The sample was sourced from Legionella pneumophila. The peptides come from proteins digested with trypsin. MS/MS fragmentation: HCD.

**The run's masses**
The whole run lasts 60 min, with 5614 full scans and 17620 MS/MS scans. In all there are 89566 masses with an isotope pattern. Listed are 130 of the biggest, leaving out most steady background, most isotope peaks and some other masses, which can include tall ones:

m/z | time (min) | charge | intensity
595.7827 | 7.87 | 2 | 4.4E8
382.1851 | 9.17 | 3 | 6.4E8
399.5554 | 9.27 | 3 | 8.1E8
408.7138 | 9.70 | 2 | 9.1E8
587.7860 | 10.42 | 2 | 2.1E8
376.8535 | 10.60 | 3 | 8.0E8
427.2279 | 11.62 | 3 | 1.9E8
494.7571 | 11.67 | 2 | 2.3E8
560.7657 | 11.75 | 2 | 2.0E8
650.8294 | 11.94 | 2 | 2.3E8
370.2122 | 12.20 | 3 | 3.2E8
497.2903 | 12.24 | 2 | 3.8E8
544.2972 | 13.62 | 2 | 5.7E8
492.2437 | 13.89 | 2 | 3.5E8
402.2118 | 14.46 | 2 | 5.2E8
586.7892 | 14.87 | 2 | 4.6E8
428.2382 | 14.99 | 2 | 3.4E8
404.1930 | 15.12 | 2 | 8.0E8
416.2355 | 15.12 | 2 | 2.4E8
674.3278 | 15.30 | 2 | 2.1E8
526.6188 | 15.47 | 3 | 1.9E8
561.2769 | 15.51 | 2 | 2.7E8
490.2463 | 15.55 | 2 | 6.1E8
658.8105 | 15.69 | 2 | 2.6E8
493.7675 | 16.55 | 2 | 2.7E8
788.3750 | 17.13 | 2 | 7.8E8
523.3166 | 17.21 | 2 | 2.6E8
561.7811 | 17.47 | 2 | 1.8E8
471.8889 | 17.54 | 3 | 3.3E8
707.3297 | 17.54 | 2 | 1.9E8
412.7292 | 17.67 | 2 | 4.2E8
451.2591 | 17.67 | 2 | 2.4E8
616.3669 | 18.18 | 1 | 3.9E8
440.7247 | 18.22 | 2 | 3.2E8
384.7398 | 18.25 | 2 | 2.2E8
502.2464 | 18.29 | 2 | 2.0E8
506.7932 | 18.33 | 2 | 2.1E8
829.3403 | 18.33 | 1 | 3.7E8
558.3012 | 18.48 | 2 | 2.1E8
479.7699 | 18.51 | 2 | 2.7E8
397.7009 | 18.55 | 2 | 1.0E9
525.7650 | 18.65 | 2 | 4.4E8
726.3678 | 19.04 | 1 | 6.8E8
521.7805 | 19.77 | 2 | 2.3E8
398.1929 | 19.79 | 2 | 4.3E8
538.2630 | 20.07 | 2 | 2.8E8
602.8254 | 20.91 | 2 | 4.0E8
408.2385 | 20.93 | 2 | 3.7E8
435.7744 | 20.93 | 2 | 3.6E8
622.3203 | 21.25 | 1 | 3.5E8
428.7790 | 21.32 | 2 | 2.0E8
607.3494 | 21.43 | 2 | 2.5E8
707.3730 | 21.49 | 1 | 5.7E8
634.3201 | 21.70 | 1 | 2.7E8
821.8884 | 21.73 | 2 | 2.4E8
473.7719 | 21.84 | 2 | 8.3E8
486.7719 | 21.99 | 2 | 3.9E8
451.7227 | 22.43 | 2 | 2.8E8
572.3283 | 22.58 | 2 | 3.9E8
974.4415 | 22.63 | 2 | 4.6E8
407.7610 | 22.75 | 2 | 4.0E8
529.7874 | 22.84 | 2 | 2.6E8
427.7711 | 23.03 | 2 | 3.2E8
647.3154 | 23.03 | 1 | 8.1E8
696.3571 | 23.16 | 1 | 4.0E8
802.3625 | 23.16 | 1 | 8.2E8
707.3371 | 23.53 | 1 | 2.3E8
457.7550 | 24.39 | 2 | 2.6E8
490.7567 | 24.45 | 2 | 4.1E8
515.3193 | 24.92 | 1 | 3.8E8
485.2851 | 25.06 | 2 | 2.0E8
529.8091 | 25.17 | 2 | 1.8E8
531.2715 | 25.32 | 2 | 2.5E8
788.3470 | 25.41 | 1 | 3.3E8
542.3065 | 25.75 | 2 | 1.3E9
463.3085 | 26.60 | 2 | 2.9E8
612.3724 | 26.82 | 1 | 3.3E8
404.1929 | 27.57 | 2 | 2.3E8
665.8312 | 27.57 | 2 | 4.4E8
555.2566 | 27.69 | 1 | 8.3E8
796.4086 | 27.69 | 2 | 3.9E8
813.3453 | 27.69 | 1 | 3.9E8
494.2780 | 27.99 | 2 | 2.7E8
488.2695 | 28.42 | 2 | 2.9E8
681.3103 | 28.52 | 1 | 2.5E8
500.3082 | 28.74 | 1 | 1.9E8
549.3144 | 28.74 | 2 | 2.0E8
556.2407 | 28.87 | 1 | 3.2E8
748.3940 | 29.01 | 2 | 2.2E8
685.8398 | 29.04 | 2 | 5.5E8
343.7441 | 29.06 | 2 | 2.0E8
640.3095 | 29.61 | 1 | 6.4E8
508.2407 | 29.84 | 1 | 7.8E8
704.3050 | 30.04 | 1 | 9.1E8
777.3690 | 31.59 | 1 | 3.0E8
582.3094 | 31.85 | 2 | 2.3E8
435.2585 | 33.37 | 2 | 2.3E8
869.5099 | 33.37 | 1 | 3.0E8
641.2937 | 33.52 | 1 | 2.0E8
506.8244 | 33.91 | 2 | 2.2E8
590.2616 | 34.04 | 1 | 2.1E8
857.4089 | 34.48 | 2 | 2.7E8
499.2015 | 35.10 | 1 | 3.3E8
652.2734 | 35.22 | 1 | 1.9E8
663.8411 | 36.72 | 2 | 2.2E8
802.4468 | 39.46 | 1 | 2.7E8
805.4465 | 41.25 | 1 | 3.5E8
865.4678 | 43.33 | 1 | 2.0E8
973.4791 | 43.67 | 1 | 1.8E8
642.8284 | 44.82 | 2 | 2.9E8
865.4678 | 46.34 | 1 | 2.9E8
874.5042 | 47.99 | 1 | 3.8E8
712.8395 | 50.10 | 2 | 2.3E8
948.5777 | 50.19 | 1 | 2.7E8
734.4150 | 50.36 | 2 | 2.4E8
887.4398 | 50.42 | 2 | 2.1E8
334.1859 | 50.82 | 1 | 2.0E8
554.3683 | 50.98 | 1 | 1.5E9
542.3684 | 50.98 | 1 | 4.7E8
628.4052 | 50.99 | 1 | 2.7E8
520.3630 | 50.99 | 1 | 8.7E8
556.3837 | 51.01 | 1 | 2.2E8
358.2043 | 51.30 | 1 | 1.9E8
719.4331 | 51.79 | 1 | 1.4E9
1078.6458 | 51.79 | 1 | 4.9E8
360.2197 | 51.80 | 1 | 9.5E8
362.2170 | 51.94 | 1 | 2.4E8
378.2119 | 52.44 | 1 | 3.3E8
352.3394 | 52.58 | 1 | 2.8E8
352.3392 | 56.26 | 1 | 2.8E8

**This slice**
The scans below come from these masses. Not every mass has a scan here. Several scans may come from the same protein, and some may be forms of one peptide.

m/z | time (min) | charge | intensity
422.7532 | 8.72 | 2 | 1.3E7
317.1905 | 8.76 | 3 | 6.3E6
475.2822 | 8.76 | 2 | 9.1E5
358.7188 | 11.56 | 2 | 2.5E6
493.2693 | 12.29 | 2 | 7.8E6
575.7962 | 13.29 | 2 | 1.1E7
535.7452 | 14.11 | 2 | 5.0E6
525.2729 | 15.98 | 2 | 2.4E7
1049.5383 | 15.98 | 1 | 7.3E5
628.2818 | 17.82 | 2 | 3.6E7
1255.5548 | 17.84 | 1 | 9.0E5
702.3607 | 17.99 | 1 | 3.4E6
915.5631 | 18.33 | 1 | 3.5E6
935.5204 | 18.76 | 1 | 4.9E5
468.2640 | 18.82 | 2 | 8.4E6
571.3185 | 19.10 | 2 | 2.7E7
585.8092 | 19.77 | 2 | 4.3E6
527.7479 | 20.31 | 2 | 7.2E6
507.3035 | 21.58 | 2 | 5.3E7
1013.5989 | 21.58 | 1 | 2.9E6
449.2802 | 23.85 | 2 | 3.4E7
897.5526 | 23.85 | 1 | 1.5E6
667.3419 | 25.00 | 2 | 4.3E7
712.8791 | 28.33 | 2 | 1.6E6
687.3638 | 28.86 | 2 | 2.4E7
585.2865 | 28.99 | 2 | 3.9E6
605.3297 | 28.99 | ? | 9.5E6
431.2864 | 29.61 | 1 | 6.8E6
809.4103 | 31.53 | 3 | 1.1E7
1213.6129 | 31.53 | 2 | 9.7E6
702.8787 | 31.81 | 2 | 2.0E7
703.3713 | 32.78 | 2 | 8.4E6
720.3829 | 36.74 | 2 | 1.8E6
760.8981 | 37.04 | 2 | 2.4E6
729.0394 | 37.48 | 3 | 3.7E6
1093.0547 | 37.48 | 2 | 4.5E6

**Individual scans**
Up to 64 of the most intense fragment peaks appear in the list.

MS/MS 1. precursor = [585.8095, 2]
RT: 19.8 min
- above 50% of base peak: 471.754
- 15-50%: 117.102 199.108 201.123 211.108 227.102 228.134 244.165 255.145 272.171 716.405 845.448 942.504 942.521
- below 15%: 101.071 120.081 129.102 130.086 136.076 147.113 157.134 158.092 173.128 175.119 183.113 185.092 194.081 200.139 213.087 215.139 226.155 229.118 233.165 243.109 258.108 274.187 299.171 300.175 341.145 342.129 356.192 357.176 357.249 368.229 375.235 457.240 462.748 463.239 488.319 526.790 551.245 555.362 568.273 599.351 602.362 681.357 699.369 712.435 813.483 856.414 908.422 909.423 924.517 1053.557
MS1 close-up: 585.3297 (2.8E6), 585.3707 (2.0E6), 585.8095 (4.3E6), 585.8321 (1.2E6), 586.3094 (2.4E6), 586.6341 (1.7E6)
Call: LDPENNLTVR [0.99]
Source protein: D-alanyl-D-alanine carboxypeptidase (dacB, A0A128MI71)
Peak assignments:
y1-NH3 158.092
y1 175.119
internal DP-CO 185.092
internal PE-CO 199.108
internal NL-CO 200.139
a2 201.123
b2-H2O 211.108
internal DP 213.087
internal LT 215.139
internal PE 227.102
internal NL 228.134
b2 229.118
y2 274.187
internal PEN 341.145
internal DPE 342.129
y3 375.235
y8-H2O++ 462.748
y8-NH3++ 463.239
y8++ 471.754
y4 488.319
b5-H2O 551.245
internal PENNL 568.273
y5 602.362
y6 716.405
y7 845.448
y8 942.504

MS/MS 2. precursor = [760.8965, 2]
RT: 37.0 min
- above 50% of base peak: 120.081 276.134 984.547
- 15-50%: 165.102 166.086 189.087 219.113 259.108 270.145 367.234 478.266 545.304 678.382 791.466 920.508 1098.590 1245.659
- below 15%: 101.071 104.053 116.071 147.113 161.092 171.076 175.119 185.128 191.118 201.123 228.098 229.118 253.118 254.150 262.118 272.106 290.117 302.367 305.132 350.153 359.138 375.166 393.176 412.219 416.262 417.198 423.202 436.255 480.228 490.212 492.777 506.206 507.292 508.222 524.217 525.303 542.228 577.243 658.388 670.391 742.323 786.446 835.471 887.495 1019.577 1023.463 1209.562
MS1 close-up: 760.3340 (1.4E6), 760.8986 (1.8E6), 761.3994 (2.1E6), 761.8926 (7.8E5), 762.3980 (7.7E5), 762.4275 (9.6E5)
Call: FQFNPTQIELQR [0.99]
Source protein: D-alanyl-D-alanine carboxypeptidase (dacB, A0A128MI71)
Peak assignments:
immonium Q 101.071
immonium F 120.081
y1 175.119
b2-NH3 259.108
internal FN 262.118
b2 276.134
y3 416.262
b3 423.202
y8++ 492.777
y4 545.304
y5 658.388
y6 786.446
y7 887.495
y8 984.547
y9 1098.590
y10 1245.659

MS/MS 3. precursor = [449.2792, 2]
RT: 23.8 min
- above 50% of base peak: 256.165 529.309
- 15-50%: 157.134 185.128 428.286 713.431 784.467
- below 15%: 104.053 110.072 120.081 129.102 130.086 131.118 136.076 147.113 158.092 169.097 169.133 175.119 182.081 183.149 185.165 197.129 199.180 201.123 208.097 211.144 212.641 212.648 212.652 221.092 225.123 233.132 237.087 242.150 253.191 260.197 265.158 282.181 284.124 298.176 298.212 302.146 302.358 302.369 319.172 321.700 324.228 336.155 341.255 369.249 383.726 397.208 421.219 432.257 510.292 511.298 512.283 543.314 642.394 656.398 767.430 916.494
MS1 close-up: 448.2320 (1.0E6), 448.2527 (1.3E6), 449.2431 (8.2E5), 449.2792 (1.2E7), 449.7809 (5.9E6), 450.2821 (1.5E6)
Call: IAALPISGR [0.99]
Source protein: D-alanyl-D-alanine carboxypeptidase (dacB, A0A128MI71)
Peak assignments:
a2 157.134
y1-NH3 158.092
y1 175.119
internal LP-CO 183.149
b2 185.128
internal IS 201.123
internal LP 211.144
b3 256.165
y5++ 265.158
internal ALP 282.181
internal PIS 298.176
y3-NH3 302.146
y3 319.172
y6++ 321.700
internal LPI 324.228
a4 341.255
b4 369.249
y4 432.257
y5-H2O 511.298
y5-NH3 512.283
y5 529.309
y6 642.394
y7 713.431
y8 784.467

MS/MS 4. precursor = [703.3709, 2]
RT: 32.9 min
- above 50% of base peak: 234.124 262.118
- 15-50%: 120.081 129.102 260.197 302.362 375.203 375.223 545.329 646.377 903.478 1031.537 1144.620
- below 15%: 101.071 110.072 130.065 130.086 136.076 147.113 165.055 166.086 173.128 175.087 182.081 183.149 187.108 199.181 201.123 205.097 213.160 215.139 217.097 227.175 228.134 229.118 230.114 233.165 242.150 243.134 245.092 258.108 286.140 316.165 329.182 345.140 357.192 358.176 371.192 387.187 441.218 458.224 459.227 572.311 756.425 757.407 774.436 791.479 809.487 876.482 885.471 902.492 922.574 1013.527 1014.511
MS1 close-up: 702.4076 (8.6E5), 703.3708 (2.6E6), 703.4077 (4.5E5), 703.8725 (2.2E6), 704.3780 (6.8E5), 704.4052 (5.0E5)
Call: NFLQQ[Deamidated]QTGIDLK [0.90]; NFLQ[Deamidated]QQTGIDLK [0.10]
Source protein: D-alanyl-D-alanine carboxypeptidase (dacB, A0A128MI71)
Peak assignments under the best match:
immonium Q 101.071
immonium F 120.081
y1-H2O 129.102
y1-NH3 130.086
y1 147.113
internal ID-CO 201.123
internal ID 229.118
internal QT 230.114
a2 234.124
internal LQ 242.150
b2-NH3 245.092
internal QQ[Deamidated] 258.108
y2 260.197
b2 262.118
internal GID 286.140
b3-H2O 357.192
b3-NH3 358.176
internal LQQ[Deamidated] 371.192
b3 375.203
y3 375.223
internal TGID 387.187
y5 545.329
y6 646.377
y7-H2O 756.425
y7-NH3 757.407
y7 774.436
y8-H2O 885.471
y8 903.478
y9-H2O 1013.527
y9-NH3 1014.511
y9 1031.537
y10 1144.620

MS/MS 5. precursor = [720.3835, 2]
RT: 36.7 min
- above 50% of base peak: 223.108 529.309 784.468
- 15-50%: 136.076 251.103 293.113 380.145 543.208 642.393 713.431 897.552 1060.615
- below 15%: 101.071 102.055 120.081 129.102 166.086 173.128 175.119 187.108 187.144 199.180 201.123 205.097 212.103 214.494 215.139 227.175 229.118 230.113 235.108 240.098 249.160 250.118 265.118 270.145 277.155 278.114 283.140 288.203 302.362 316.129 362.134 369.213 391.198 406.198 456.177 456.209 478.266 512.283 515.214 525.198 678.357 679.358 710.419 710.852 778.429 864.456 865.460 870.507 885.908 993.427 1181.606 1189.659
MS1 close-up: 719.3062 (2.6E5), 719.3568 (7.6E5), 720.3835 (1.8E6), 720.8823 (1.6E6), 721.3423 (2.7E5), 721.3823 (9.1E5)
Against scan 3, the neutral mass is about 542.21 Da heavier. Recurring here: that scan's y1, y5, y6, y7 and y8.
Call: SYEYIAALPISGR [0.99]
Source protein: D-alanyl-D-alanine carboxypeptidase (dacB, A0A128MI71)
Peak assignments:
immonium E 102.055
immonium Y 136.076
internal IS-CO 173.128
y1 175.119
internal IS 201.123
a2 223.108
internal YI-CO 249.160
b2 251.103
internal YE-CO 265.118
internal YI 277.155
internal YE 293.113
b3-H2O 362.134
b3 380.145
internal EYI 406.198
internal YEY 456.177
y5-NH3 512.283
a4 515.214
b4-H2O 525.198
y5 529.309
b4 543.208
y6 642.393
y7 713.431
y8 784.468
y9 897.552
y10 1060.615
y11 1189.659

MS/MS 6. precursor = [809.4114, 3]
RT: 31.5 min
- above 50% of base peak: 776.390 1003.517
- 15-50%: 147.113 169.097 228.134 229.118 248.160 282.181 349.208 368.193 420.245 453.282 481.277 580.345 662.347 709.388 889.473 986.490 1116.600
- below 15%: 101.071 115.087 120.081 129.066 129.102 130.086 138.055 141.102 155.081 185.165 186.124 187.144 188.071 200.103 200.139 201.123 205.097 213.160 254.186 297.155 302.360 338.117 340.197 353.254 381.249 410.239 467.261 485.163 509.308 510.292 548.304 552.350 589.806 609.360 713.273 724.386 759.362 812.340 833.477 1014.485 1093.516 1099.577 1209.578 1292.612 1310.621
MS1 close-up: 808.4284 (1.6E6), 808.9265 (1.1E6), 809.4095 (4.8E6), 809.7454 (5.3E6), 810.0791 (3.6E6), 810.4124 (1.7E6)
Call: AGAPAIVEVDDGGGTINLNNQATTK [0.99]
Source protein: D-alanyl-D-alanine carboxypeptidase (dacB, A0A128MI71)
Peak assignments:
a2 101.071
b2 129.066
y1-H2O 129.102
y1-NH3 130.086
internal AP-CO 141.102
y1 147.113
internal AP 169.097
internal IV-CO 185.165
b3 200.103
internal IN-CO 200.139
internal VE-CO 201.123
internal IV 213.160
internal IN 228.134
internal VE 229.118
y2 248.160
internal PAI 282.181
b4 297.155
a5 340.197
y3 349.208
b5 368.193
internal PAIV 381.249
y4 420.245
a6 453.282
b6 481.277
internal PAIVE 510.292
y5 548.304
a7 552.350
b7 580.345
internal PAIVEV 609.360
y6 662.347
b8 709.388
y7-NH3 759.362
y7 776.390
y8 889.473
y9-NH3 986.490
y9 1003.517
y10-NH3 1099.577
y10 1116.600
b14 1209.578
b15-H2O 1292.612
b15 1310.621

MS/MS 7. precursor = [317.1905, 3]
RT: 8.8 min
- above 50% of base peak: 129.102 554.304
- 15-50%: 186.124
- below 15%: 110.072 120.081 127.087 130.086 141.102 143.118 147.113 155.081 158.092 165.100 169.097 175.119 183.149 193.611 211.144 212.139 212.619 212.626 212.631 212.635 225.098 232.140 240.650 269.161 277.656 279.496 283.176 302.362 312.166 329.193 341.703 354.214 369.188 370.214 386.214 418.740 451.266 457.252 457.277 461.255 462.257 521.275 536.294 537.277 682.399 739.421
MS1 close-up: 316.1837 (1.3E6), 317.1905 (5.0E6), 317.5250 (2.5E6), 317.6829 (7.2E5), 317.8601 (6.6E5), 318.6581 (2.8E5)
Call: LPGKPAGPGR [0.99]
Source protein: D-alanyl-D-alanine carboxypeptidase (dacB, A0A128MI71)
Peak assignments:
internal PG-CO 127.087
internal PA-CO 141.102
internal PG 155.081
y1-NH3 158.092
y3++ 165.100
internal PA 169.097
y1 175.119
a2 183.149
internal GK 186.124
y4++ 193.611
b2 211.144
y2 232.140
y6++ 277.656
y9+++ 279.496
internal PGK 283.176
y3-NH3 312.166
y3 329.193
y7++ 341.703
internal GKPA 354.214
y4-NH3 369.188
y8++ 370.214
y4 386.214
y9++ 418.740
internal PGKPA 451.266
y5 457.252
y6-NH3 537.277
y6 554.304
y7 682.399
y8 739.421

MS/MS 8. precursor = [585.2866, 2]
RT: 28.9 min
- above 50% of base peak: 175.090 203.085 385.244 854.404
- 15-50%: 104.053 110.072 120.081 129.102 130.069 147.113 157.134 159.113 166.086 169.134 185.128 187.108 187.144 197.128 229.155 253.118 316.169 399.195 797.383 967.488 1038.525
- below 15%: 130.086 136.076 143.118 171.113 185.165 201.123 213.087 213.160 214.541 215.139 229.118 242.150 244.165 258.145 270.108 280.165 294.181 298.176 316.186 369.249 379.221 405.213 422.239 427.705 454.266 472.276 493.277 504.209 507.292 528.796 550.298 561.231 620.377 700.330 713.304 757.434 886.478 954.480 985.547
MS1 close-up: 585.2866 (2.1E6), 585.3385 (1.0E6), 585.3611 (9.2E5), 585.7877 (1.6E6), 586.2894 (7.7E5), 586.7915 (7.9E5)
Call: MALGPDYQFK [0.99]
Source protein: D-alanyl-D-alanine carboxypeptidase (dacB, A0A128MI71)
Peak assignments:
immonium M 104.053
immonium F 120.081
y1-H2O 129.102
y1-NH3 130.086
immonium Y 136.076
internal LG-CO 143.118
y1 147.113
internal AL-CO 157.134
internal LG 171.113
a2 175.090
internal AL 185.128
b2 203.085
internal PD 213.087
internal ALG 242.150
internal GPD 270.108
y2 294.181
b3 316.169
y6++ 399.195
y3-NH3 405.213
y3 422.239
y7++ 427.705
internal PDYQ 504.209
y5 700.330
y6 797.383
y7 854.404
y8 967.488
y9 1038.525

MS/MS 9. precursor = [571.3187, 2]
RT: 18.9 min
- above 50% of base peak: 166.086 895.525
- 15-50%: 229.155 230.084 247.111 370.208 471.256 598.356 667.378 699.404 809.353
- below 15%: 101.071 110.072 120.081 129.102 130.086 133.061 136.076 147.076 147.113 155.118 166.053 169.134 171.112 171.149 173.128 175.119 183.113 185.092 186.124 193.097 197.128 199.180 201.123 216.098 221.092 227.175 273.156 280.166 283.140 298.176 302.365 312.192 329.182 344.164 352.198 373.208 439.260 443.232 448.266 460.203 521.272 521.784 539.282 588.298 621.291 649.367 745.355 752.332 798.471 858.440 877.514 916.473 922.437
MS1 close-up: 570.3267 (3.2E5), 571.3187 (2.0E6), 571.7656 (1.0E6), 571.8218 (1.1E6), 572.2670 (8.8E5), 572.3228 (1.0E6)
Call: VM[Oxidation]PVTPSGKPL [0.99]
Source protein: D-alanyl-D-alanine carboxypeptidase (dacB, A0A128MI71)
Peak assignments:
b2-CH4SO 183.113
y2 229.155
b2 247.111
internal SGK 273.156
b3-CH4SO 280.166
internal PVT 298.176
b3 344.164
internal PSGK 370.208
y9-H2O++ 439.260
b4 443.232
y9++ 448.266
y10++ 521.784
internal PVTPSG 539.282
y6 598.356
y7 699.404
y8 798.471
y9-H2O 877.514
y9 895.525

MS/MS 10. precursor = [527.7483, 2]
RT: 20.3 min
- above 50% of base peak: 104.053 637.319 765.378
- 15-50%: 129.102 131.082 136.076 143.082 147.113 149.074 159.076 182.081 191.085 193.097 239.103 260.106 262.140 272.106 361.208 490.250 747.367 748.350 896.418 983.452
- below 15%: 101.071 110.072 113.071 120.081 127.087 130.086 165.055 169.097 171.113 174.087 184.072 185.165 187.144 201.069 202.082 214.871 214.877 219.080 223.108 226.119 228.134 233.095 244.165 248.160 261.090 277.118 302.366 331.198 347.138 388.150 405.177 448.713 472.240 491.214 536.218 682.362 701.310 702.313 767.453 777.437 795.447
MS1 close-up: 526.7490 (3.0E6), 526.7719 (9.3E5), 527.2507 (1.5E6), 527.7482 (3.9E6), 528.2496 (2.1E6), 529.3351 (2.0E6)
Call: ASMQFEVDK [0.99]
Source protein: D-alanyl-D-alanine carboxypeptidase (dacB, A0A128MI71)
Peak assignments:
immonium Q 101.071
immonium M 104.053
immonium F 120.081
y1-H2O 129.102
y1-NH3 130.086
a2 131.082
y1 147.113
b2 159.076
internal SM-CO 191.085
internal SM-H2O 201.069
internal SM 219.080
internal MQ 260.106
y2 262.140
b3-H2O 272.106
internal FE 277.118
internal SMQ 347.138
y3 361.208
internal QFE 405.177
y7++ 448.713
y4-H2O 472.240
y4 490.250
internal FEVD 491.214
internal MQFE 536.218
y5 637.319
y6-H2O 747.367
y6-NH3 748.350
y6 765.378
y7 896.418
y8 983.452

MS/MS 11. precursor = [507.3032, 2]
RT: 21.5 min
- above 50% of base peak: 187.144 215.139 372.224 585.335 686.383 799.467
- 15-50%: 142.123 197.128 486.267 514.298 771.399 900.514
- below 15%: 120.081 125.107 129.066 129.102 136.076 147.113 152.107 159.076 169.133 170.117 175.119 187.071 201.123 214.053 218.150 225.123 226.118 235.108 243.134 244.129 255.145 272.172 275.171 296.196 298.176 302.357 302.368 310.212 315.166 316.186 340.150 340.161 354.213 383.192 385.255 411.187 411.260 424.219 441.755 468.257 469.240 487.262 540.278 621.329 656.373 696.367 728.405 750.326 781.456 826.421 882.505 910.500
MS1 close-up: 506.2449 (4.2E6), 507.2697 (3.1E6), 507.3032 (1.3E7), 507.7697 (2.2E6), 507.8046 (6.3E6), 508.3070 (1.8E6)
Call: LTITVNPGAK [0.99]
Source protein: D-alanyl-D-alanine carboxypeptidase (dacB, A0A128MI71)
Peak assignments:
internal GA 129.066
y1-H2O 129.102
y1 147.113
a2 187.144
b2-H2O 197.128
y2-NH3 201.123
b2 215.139
y2 218.150
internal PGA 226.118
y3 275.171
internal TIT-H2O 298.176
b3-H2O 310.212
internal TVN 315.166
internal TIT 316.186
internal NPGA 340.161
y4-H2O 354.213
y4 372.224
b4-H2O 411.260
y9-H2O++ 441.755
y5-NH3 469.240
y5 486.267
y6 585.335
y7 686.383
y8-H2O 781.456
y8 799.467
y9-H2O 882.505
y9 900.514

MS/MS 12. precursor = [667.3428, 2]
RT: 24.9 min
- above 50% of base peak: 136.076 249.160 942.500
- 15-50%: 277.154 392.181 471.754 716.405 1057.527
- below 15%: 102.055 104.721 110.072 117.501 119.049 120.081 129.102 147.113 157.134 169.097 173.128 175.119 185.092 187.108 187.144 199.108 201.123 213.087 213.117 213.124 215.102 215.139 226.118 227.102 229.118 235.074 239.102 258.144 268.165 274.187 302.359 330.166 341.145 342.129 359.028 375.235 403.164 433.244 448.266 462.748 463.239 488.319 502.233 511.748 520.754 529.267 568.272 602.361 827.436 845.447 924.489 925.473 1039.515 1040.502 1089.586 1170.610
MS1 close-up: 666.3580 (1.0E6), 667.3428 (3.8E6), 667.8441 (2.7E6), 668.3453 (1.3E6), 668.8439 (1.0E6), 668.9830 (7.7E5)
Against scan 1, this peptide measures about 163.07 Da heavier. Shared peaks include that scan's y2, y3, y4, y5, y6, y7, y8 and y8++. Moved by the same mass: scan 1's b2 to 392.181 (b3 here).
Call: YLDPENNLTVR [0.99]
Source protein: D-alanyl-D-alanine carboxypeptidase (dacB, A0A128MI71)
Peak assignments:
immonium E 102.055
immonium Y 136.076
internal TV-CO 173.128
y1 175.119
internal DP-CO 185.092
internal LT-CO 187.144
internal PE-CO 199.108
internal TV 201.123
internal DP 213.087
internal LT 215.139
internal PE 227.102
internal LD 229.118
a2 249.160
y2 274.187
b2 277.154
internal PEN 341.145
internal DPE 342.129
y3 375.235
b3 392.181
y8-H2O++ 462.748
y8-NH3++ 463.239
y8++ 471.754
y4 488.319
y9-NH3++ 520.754
y9++ 529.267
internal PENNL 568.272
y5 602.361
y6 716.405
y7-H2O 827.436
y7 845.447
y8-H2O 924.489
y8-NH3 925.473
y8 942.500
y9-H2O 1039.515
y9-NH3 1040.502
y9 1057.527
y10 1170.610

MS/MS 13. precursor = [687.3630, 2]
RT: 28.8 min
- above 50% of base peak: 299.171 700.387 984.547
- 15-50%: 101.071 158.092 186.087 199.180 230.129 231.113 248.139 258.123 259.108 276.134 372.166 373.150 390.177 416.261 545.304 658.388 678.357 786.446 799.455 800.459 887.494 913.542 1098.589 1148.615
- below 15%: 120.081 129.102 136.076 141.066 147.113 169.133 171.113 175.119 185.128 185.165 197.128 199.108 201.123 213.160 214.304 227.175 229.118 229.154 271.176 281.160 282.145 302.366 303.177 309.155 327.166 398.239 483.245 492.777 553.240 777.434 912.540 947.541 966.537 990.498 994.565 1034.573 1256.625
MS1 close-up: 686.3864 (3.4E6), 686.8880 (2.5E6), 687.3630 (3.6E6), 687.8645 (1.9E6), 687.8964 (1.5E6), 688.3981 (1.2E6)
Relative to scan 2, this peptide measures about 147.07 Da lighter. Shared peaks include scan 2's y3, y4, y5, y6, y7, y8, y8++ and y9. Moved by the same mass: that scan's b3 to 276.134 (b2 here).
Call: QFNPTQIELQR [0.99]
Source protein: D-alanyl-D-alanine carboxypeptidase (dacB, A0A128MI71)
Peak assignments:
a1 101.071
immonium F 120.081
y1-NH3 158.092
internal PT-CO 171.113
y1 175.119
internal PT 199.108
a2 248.139
b2-H2O 258.123
b2-NH3 259.108
b2 276.134
y2 303.177
internal PTQ-H2O 309.155
internal PTQ 327.166
b3-H2O 372.166
b3-NH3 373.150
b3 390.177
y3 416.261
y8++ 492.777
y4 545.304
y5 658.388
precursor-H2O++ 678.357
y6 786.446
y7 887.494
y8-H2O 966.537
y8 984.547
y9 1098.589

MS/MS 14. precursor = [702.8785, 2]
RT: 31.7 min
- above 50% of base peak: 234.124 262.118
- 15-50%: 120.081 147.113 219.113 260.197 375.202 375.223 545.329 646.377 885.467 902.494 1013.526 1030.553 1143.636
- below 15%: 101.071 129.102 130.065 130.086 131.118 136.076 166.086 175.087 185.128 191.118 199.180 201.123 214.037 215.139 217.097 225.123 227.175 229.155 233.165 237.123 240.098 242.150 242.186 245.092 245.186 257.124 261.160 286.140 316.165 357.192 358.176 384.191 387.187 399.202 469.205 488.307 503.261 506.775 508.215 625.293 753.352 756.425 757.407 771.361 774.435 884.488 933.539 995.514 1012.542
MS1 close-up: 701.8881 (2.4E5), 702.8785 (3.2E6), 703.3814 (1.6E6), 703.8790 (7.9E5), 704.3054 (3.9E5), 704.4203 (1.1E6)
Compared with scan 4, the neutral mass is about 0.98 Da lighter. The peaks in common include that scan's b2, b3, y1, y2, y3, y5, y6 and y7. Moved by the same mass: that scan's y8 to 902.494, y9 to 1030.553, y10 to 1143.636.
Call: NFLQQQTGIDLK [0.99]
Source protein: D-alanyl-D-alanine carboxypeptidase (dacB, A0A128MI71)
Peak assignments:
immonium Q 101.071
immonium F 120.081
y1-H2O 129.102
y1-NH3 130.086
y1 147.113
internal FL-CO 233.165
a2 234.124
internal LQ 242.150
y2-H2O 242.186
b2-NH3 245.092
internal QQ 257.124
y2 260.197
internal FL 261.160
b2 262.118
internal GID 286.140
b3-H2O 357.192
b3-NH3 358.176
b3 375.202
y3 375.223
internal TGID 387.187
y4 488.307
b4 503.261
y9-H2O++ 506.775
y5 545.329
y6 646.377
y7-H2O 756.425
y7-NH3 757.407
y7 774.435
y8-H2O 884.488
y8-NH3 885.467
y8 902.494
y9-H2O 1012.542
y9-NH3 1013.526
y9 1030.553
y10 1143.636

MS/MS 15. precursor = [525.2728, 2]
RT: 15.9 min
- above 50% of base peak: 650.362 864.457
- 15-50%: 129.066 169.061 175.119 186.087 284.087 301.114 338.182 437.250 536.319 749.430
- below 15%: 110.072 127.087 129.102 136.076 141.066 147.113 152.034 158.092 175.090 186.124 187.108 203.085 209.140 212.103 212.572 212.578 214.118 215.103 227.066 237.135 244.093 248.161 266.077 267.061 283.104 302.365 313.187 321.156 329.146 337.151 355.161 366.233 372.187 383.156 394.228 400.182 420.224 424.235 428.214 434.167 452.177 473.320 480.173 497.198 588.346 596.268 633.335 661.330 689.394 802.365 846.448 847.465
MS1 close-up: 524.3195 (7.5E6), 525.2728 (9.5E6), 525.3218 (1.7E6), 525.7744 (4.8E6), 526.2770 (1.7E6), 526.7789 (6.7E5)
Call: GQDVNVVYR [0.99]
Source protein: D-alanyl-D-alanine carboxypeptidase (dacB, A0A128MI71)
Peak assignments:
immonium Y 136.076
a2 158.092
b2-NH3 169.061
y1 175.119
b2 186.087
internal VN-CO 186.124
internal DV-CO 187.108
internal VN 214.118
internal DV 215.103
internal QD 244.093
b3-H2O 283.104
b3-NH3 284.087
b3 301.114
internal VNV 313.187
y2-NH3 321.156
internal DVN 329.146
y2 338.182
a4 372.187
b4-NH3 383.156
b4 400.182
y3-NH3 420.224
internal DVNV 428.214
y3 437.250
b5-NH3 497.198
y4 536.319
b6-NH3 596.268
y5-NH3 633.335
y5 650.362
y6 749.430
y7-H2O 846.448
y7 864.457

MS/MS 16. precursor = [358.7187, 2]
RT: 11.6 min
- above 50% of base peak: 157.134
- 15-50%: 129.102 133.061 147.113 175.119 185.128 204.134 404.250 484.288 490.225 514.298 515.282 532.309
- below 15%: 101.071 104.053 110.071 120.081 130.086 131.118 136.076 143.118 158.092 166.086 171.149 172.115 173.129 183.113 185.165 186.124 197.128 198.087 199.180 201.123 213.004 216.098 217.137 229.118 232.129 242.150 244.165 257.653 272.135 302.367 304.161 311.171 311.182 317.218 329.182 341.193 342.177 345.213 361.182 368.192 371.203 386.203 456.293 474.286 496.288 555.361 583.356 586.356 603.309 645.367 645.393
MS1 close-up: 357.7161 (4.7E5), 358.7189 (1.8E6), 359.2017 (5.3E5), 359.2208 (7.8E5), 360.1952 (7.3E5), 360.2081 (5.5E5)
Call: ALQSIGK [0.98]
Source protein: D-alanyl-D-alanine carboxypeptidase (dacB, A0A128MI71)
Peak assignments:
immonium Q 101.071
y1-H2O 129.102
y1-NH3 130.086
y1 147.113
a2 157.134
internal SI-CO 173.129
internal SI-H2O 183.113
b2 185.128
y2-H2O 186.124
internal QS-H2O 198.087
internal SI 201.123
y2 204.134
internal QS 216.098
internal LQ 242.150
y5-H2O++ 257.653
internal LQS-H2O 311.171
y3 317.218
internal LQS 329.182
internal QSIG 386.203
y4 404.250
y5-H2O 514.298
y5-NH3 515.282
y5 532.309
y6 645.393

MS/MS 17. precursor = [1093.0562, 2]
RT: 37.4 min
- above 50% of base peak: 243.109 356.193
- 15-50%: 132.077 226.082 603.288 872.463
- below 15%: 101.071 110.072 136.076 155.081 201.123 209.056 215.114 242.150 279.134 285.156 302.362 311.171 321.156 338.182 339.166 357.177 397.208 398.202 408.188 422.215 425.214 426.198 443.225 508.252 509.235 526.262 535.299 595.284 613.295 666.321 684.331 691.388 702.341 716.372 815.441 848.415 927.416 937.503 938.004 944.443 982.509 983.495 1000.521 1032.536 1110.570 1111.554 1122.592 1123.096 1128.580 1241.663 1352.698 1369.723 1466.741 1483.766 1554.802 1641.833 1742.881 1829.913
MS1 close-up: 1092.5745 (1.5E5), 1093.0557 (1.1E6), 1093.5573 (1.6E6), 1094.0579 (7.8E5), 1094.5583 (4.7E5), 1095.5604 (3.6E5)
Call: NQLSTSANQLQQGVLHGNLY [0.99]
Source protein: D-alanyl-D-alanine carboxypeptidase (dacB, A0A128MI71)
Peak assignments:
immonium Q 101.071
immonium H 110.072
immonium Y 136.076
internal LS 201.123
a2 215.114
b2-NH3 226.082
internal QL 242.150
b2 243.109
internal QGV 285.156
b3-H2O 338.182
b3-NH3 339.166
b3 356.193
internal LHGN 422.215
b4-H2O 425.214
b4-NH3 426.198
b4 443.225
b5-H2O 526.262
y5 603.288
b6-H2O 613.295
b7-H2O 684.331
b7 702.341
y6 716.372
y7 815.441
y8 872.463
b9-NH3 927.416
b9 944.443
y9-NH3 983.495
y9 1000.521
y10-NH3 1111.554
y10 1128.580
y11 1241.663
y12-NH3 1352.698
y12 1369.723
y13-NH3 1466.741
y13 1483.766
y14 1554.802
y15 1641.833
y16 1742.881
y17 1829.913

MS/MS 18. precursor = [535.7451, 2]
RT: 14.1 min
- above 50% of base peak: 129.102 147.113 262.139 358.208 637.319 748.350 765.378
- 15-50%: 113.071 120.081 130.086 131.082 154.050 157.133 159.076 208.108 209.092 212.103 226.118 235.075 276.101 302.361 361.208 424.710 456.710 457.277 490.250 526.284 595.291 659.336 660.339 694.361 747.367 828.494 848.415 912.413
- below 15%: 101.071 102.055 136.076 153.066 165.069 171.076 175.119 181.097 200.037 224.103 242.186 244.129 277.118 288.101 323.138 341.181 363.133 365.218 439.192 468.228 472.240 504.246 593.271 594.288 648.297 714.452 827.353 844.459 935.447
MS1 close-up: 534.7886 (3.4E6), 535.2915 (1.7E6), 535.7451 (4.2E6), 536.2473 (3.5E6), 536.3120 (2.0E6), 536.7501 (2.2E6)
Relative to scan 10, this peptide measures about 15.99 Da heavier. The peaks in common include that scan's b2, y1, y2, y3, y4, y5 and y6. Shifted by that mass, divided by the ion's charge: that scan's y7 to 912.413, y7++ to 456.710.
Call: ASM[Oxidation]QFEVDK [0.99]
Source protein: D-alanyl-D-alanine carboxypeptidase (dacB, A0A128MI71)
Peak assignments:
immonium Q 101.071
immonium E 102.055
immonium F 120.081
y1-H2O 129.102
y1-NH3 130.086
a2 131.082
y1 147.113
b2 159.076
internal SM[Oxidation] 235.075
y2-H2O 244.129
y2 262.139
internal M[Oxidation]Q 276.101
internal FE 277.118
b3-H2O 288.101
y3 361.208
internal SM[Oxidation]Q 363.133
y7-CH4SO++ 424.710
y7++ 456.710
y4-H2O 472.240
y4 490.250
internal QFEV 504.246
y5 637.319
y6-H2O 747.367
y6-NH3 748.350
y6 765.378
y7-CH4SO 848.415
y7 912.413
y8-CH4SO 935.447

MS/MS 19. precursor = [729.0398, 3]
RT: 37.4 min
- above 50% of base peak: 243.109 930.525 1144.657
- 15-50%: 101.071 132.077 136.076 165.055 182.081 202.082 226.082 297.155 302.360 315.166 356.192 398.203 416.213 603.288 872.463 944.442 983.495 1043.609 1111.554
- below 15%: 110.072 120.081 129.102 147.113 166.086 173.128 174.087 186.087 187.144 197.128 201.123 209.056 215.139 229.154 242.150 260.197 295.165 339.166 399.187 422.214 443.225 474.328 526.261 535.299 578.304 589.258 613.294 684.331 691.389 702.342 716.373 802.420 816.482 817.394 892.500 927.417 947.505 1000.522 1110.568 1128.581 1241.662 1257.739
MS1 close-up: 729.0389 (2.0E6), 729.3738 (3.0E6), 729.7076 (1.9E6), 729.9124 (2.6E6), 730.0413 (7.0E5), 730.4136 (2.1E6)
Same neutral mass as scan 17, at another charge and at about the same time. Shared peaks include scan 17's b7, b9, y5, y6, y8, y9, y10 and y11.
Call: NQLSTSANQLQQGVLHGNLY [0.99]
Source protein: D-alanyl-D-alanine carboxypeptidase (dacB, A0A128MI71)
Peak assignments:
immonium Q 101.071
immonium H 110.072
immonium Y 136.076
internal LS-CO 173.128
y1 182.081
internal AN 186.087
internal LS 201.123
b2-NH3 226.082
internal QL 242.150
b2 243.109
y2 295.165
b3-NH3 339.166
b3 356.192
internal LHGN 422.214
b4 443.225
b5-H2O 526.261
y5 603.288
b6-H2O 613.294
b7-H2O 684.331
b7 702.342
y6 716.373
y8 872.463
b9-NH3 927.417
b9 944.442
y9-NH3 983.495
y9 1000.522
y10-NH3 1111.554
y10 1128.581
y11 1241.662

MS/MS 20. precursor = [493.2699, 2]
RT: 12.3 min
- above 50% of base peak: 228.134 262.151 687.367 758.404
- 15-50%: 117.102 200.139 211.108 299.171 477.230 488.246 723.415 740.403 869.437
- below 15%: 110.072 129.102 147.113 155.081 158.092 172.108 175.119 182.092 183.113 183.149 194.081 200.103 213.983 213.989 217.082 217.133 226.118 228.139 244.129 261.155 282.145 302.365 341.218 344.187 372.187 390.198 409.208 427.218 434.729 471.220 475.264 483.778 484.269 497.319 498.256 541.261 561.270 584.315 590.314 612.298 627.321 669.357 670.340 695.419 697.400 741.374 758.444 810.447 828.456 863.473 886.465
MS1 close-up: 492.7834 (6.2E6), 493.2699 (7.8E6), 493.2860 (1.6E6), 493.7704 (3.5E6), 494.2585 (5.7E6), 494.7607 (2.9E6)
Call: VQAPLSENK [0.99]
Source protein: D-alanyl-D-alanine carboxypeptidase (dacB, A0A128MI71)
Peak assignments:
y1-H2O 129.102
y1 147.113
internal QA-CO 172.108
internal QA 200.103
a2 200.139
b2-NH3 211.108
internal SE 217.082
b2 228.134
y2-NH3 244.129
y2 261.155
b3-NH3 282.145
b3 299.171
y6++ 344.187
y3-H2O 372.187
y3 390.198
internal PLSE 427.218
y8-H2O++ 434.729
y4 477.230
precursor-H2O++ 484.269
internal PLSEN 541.261
y5 590.314
y6-H2O 669.357
y6-NH3 670.340
y6 687.367
y7-NH3 741.374
y7 758.404
y8-NH3 869.437
y8 886.465

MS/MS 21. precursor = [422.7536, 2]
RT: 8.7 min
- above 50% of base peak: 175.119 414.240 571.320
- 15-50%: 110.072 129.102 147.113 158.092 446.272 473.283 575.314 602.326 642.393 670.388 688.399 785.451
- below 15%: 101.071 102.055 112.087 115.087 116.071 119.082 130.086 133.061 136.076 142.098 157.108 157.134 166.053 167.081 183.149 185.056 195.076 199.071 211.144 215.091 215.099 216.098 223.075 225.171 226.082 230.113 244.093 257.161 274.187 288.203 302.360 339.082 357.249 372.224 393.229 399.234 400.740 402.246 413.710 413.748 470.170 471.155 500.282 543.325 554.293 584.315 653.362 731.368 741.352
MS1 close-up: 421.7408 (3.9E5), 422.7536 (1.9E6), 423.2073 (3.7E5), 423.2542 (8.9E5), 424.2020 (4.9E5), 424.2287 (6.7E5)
Call: RLETAVR [0.99]
Source protein: D-alanyl-D-alanine carboxypeptidase (dacB, A0A128MI71)
Peak assignments:
immonium E 102.055
immonium R-NH3 112.087
y1-H2O 157.108
y1-NH3 158.092
y1 175.119
y2-NH3 257.161
y2 274.187
b3 399.234
precursor-H2O++ 413.748
precursor-NH3++ 414.240
y4 446.272
b4 500.282
a5 543.325
b5-NH3 554.293
b5 571.320
y5 575.314
a6 642.393
b6-NH3 653.362
b6 670.388
y6 688.399

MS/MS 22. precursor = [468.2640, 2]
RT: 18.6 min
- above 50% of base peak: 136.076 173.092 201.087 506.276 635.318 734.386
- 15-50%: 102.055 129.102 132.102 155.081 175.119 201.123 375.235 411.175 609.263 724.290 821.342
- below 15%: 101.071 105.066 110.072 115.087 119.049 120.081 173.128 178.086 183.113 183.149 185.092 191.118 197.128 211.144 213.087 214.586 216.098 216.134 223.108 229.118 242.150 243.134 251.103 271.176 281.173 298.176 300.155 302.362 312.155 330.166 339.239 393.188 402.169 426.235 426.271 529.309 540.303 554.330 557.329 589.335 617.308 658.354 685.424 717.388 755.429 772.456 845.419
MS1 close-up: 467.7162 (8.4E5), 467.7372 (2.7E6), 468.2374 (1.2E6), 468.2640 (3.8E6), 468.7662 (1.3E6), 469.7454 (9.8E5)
Call: YSKPISQL [0.90]
Source protein: D-alanyl-D-alanine carboxypeptidase (dacB, A0A128MI71)
Peak assignments:
immonium Q 101.071
y1 132.102
immonium Y 136.076
a2 223.108
y2-H2O 242.150
y2-NH3 243.134
b2 251.103
internal PIS 298.176
y3-NH3 330.166
internal KPI 339.239
internal PISQ 426.235
internal SKPI 426.271
y5-NH3 540.303
y5 557.329
b5 589.335
b6-H2O 658.354
y6 685.424
y7-NH3 755.429
y7 772.456

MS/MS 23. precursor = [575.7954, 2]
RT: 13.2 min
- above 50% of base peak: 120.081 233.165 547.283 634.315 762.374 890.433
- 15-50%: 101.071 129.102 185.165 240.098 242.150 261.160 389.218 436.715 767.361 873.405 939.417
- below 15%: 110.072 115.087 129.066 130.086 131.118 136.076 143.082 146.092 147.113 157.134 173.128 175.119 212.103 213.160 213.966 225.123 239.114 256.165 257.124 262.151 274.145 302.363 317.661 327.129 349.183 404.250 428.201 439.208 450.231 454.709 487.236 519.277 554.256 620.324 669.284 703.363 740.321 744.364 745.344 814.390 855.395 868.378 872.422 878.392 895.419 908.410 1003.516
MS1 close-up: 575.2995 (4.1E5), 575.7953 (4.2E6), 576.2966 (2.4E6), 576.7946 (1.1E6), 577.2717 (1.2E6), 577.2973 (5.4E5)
Call: FLQQSPTSSR [0.99]
Source protein: D-alanyl-D-alanine carboxypeptidase (dacB, A0A128MI71)
Peak assignments:
immonium Q 101.071
immonium F 120.081
y1 175.119
a2 233.165
internal LQ 242.150
internal QQ 257.124
b2 261.160
y2 262.151
y5++ 274.145
y6++ 317.661
y3 349.183
b3 389.218
y8-H2O++ 436.715
y4 450.231
y5 547.283
y6 634.315
y7-H2O 744.364
y7-NH3 745.344
y7 762.374
b8-NH3 872.422
y8-NH3 873.405
y8 890.433
y9 1003.516

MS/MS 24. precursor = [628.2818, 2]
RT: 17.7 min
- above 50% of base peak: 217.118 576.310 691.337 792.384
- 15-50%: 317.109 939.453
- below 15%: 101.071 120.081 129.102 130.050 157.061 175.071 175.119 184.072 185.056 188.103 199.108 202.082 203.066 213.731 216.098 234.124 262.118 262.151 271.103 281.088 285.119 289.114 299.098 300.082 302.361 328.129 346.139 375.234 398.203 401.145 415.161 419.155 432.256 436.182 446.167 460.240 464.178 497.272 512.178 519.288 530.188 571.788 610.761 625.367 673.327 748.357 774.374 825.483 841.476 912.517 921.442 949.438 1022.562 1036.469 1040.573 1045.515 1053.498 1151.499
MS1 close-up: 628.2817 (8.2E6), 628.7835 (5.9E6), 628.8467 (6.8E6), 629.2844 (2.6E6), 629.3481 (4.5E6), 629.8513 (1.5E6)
Call: DSNFTDGSGLSR [0.99]
Source protein: D-alanyl-D-alanine carboxypeptidase (dacB, A0A128MI71)
Peak assignments:
immonium F 120.081
a2 175.071
y1 175.119
internal SN-H2O 184.072
b2-H2O 185.056
internal SN 202.082
b2 203.066
internal NF-CO 234.124
internal NF 262.118
y2 262.151
a3 289.114
b3-H2O 299.098
b3-NH3 300.082
b3 317.109
y3 375.234
y4 432.256
a4 436.182
b4-H2O 446.167
b4 464.178
y5 519.288
y6 576.310
y7-H2O 673.327
y7 691.337
y8-H2O 774.374
y8 792.384
y9-H2O 921.442
y9 939.453
y10-NH3 1036.469
y10 1053.498

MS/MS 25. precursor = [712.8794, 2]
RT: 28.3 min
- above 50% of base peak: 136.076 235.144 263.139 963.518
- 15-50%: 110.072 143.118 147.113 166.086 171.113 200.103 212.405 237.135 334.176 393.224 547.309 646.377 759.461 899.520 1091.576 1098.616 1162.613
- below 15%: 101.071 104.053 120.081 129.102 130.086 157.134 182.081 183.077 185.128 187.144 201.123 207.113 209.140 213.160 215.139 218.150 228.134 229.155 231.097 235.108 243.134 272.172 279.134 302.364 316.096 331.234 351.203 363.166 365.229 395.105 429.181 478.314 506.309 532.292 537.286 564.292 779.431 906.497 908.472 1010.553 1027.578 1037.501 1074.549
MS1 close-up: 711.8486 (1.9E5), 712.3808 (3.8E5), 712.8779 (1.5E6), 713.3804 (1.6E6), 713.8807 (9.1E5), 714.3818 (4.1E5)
Call: VYAQGM[Oxidation]IVSELAK [0.99]
Source protein: D-alanyl-D-alanine carboxypeptidase (dacB, A0A128MI71)
Peak assignments:
immonium Q 101.071
immonium M 104.053
y1-H2O 129.102
y1-NH3 130.086
immonium Y 136.076
y1 147.113
internal LA-CO 157.134
internal LA 185.128
internal AQ 200.103
y2-NH3 201.123
internal YA-CO 207.113
internal IV 213.160
internal EL-CO 215.139
y2 218.150
internal YA 235.108
a2 235.144
internal EL 243.134
b2 263.139
y3 331.234
b3 334.176
internal YAQ 363.166
y10-H2O++ 537.286
y5 547.309
y6 646.377
y7 759.461
y9-CH4SO 899.520
y8 906.497
y9 963.518
y10-CH4SO 1027.578
y10-NH3 1074.549
y10 1091.576
y11-CH4SO 1098.616
y11 1162.613

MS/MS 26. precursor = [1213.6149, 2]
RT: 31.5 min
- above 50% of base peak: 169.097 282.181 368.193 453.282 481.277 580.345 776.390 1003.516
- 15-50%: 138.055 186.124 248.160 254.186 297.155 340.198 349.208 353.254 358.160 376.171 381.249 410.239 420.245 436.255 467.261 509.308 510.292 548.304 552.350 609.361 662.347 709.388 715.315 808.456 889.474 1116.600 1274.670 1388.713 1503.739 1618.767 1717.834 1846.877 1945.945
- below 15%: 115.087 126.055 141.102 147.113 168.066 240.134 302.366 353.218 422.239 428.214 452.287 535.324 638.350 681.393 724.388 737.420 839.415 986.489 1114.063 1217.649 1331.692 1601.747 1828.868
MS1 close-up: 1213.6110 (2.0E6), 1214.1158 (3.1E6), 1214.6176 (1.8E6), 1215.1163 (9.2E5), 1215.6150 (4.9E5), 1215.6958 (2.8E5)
Same neutral mass as scan 6, in a different charge state and at about the same time. Recurring here: that scan's y3, y4, y5, y6, y7, y8, y9 and y10.
Call: AGAPAIVEVDDGGGTINLNNQATTK [0.99]
Source protein: D-alanyl-D-alanine carboxypeptidase (dacB, A0A128MI71)
Peak assignments:
internal AP-CO 141.102
y1 147.113
internal AP 169.097
internal APA 240.134
y2 248.160
internal PAI 282.181
b4 297.155
a5 340.198
y3 349.208
internal APAI 353.218
b5 368.193
internal PAIV 381.249
y4 420.245
a6 453.282
b6 481.277
internal PAIVE 510.292
y5 548.304
a7 552.350
b7 580.345
internal PAIVEV 609.361
y6 662.347
a8 681.393
b8 709.388
y7 776.390
b9 808.456
y8 889.474
y9-NH3 986.489
y9 1003.516
y22++ 1114.063
y10 1116.600
y11 1217.649
y12 1274.670
y13 1331.692
y14 1388.713
y15 1503.739
y16-NH3 1601.747
y16 1618.767
y17 1717.834
y18-H2O 1828.868
y18 1846.877
y19 1945.945

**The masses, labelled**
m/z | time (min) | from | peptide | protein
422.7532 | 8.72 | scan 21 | RLETAVR | dacB
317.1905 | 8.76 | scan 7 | LPGKPAGPGR | dacB
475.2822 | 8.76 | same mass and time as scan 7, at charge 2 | LPGKPAGPGR | dacB
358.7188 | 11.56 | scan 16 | ALQSIGK | dacB
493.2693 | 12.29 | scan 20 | VQAPLSENK | dacB
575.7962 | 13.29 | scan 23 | FLQQSPTSSR | dacB
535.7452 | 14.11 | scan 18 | ASM[Oxidation]QFEVDK | dacB
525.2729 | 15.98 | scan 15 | GQDVNVVYR | dacB
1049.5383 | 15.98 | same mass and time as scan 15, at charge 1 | GQDVNVVYR | dacB
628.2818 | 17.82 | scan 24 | DSNFTDGSGLSR | dacB
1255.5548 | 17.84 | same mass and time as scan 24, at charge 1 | DSNFTDGSGLSR | dacB
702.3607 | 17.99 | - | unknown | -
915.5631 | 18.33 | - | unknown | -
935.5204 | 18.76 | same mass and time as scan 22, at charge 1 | YSKPISQL | dacB
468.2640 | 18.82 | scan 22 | YSKPISQL | dacB
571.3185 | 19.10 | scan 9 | VM[Oxidation]PVTPSGKPL | dacB
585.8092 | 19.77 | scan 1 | LDPENNLTVR | dacB
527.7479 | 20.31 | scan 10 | ASMQFEVDK | dacB
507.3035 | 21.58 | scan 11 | LTITVNPGAK | dacB
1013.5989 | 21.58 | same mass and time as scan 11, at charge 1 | LTITVNPGAK | dacB
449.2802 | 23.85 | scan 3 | IAALPISGR | dacB
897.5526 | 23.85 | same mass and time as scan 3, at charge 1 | IAALPISGR | dacB
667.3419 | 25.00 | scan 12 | YLDPENNLTVR | dacB
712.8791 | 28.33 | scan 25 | VYAQGM[Oxidation]IVSELAK | dacB
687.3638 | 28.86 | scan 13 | QFNPTQIELQR | dacB
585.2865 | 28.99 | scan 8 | MALGPDYQFK | dacB
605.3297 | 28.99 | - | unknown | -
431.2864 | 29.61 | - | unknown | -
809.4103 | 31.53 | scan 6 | AGAPAIVEVDDGGGTINLNNQATTK | dacB
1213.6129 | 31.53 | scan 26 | AGAPAIVEVDDGGGTINLNNQATTK | dacB
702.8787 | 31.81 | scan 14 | NFLQQQTGIDLK | dacB
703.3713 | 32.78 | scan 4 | NFLQQ[Deamidated]QTGIDLK (site uncertain) | dacB
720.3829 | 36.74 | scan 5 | SYEYIAALPISGR | dacB
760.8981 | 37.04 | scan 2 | FQFNPTQIELQR | dacB
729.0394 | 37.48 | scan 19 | NQLSTSANQLQQGVLHGNLY | dacB
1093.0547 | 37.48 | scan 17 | NQLSTSANQLQQGVLHGNLY | dacB

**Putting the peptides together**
- Scans 1, 2, 3, 4, 5, 6, 7, 8, 9, 10, 11, 12, 13, 14, 15, 16, 17, 18, 19, 20, 21, 22, 23, 24, 25 and 26: 22 peptides of D-alanyl-D-alanine carboxypeptidase (dacB, A0A128MI71). These scans cover residues 21-29, 78-107, 179-213, 224-234, 255-267, 292-299, 339-362, 385-397, 448-457, 467-476, 489-500, 508-514, 519-527, 546-552, 564-574 and 578-586 of its 597 residues.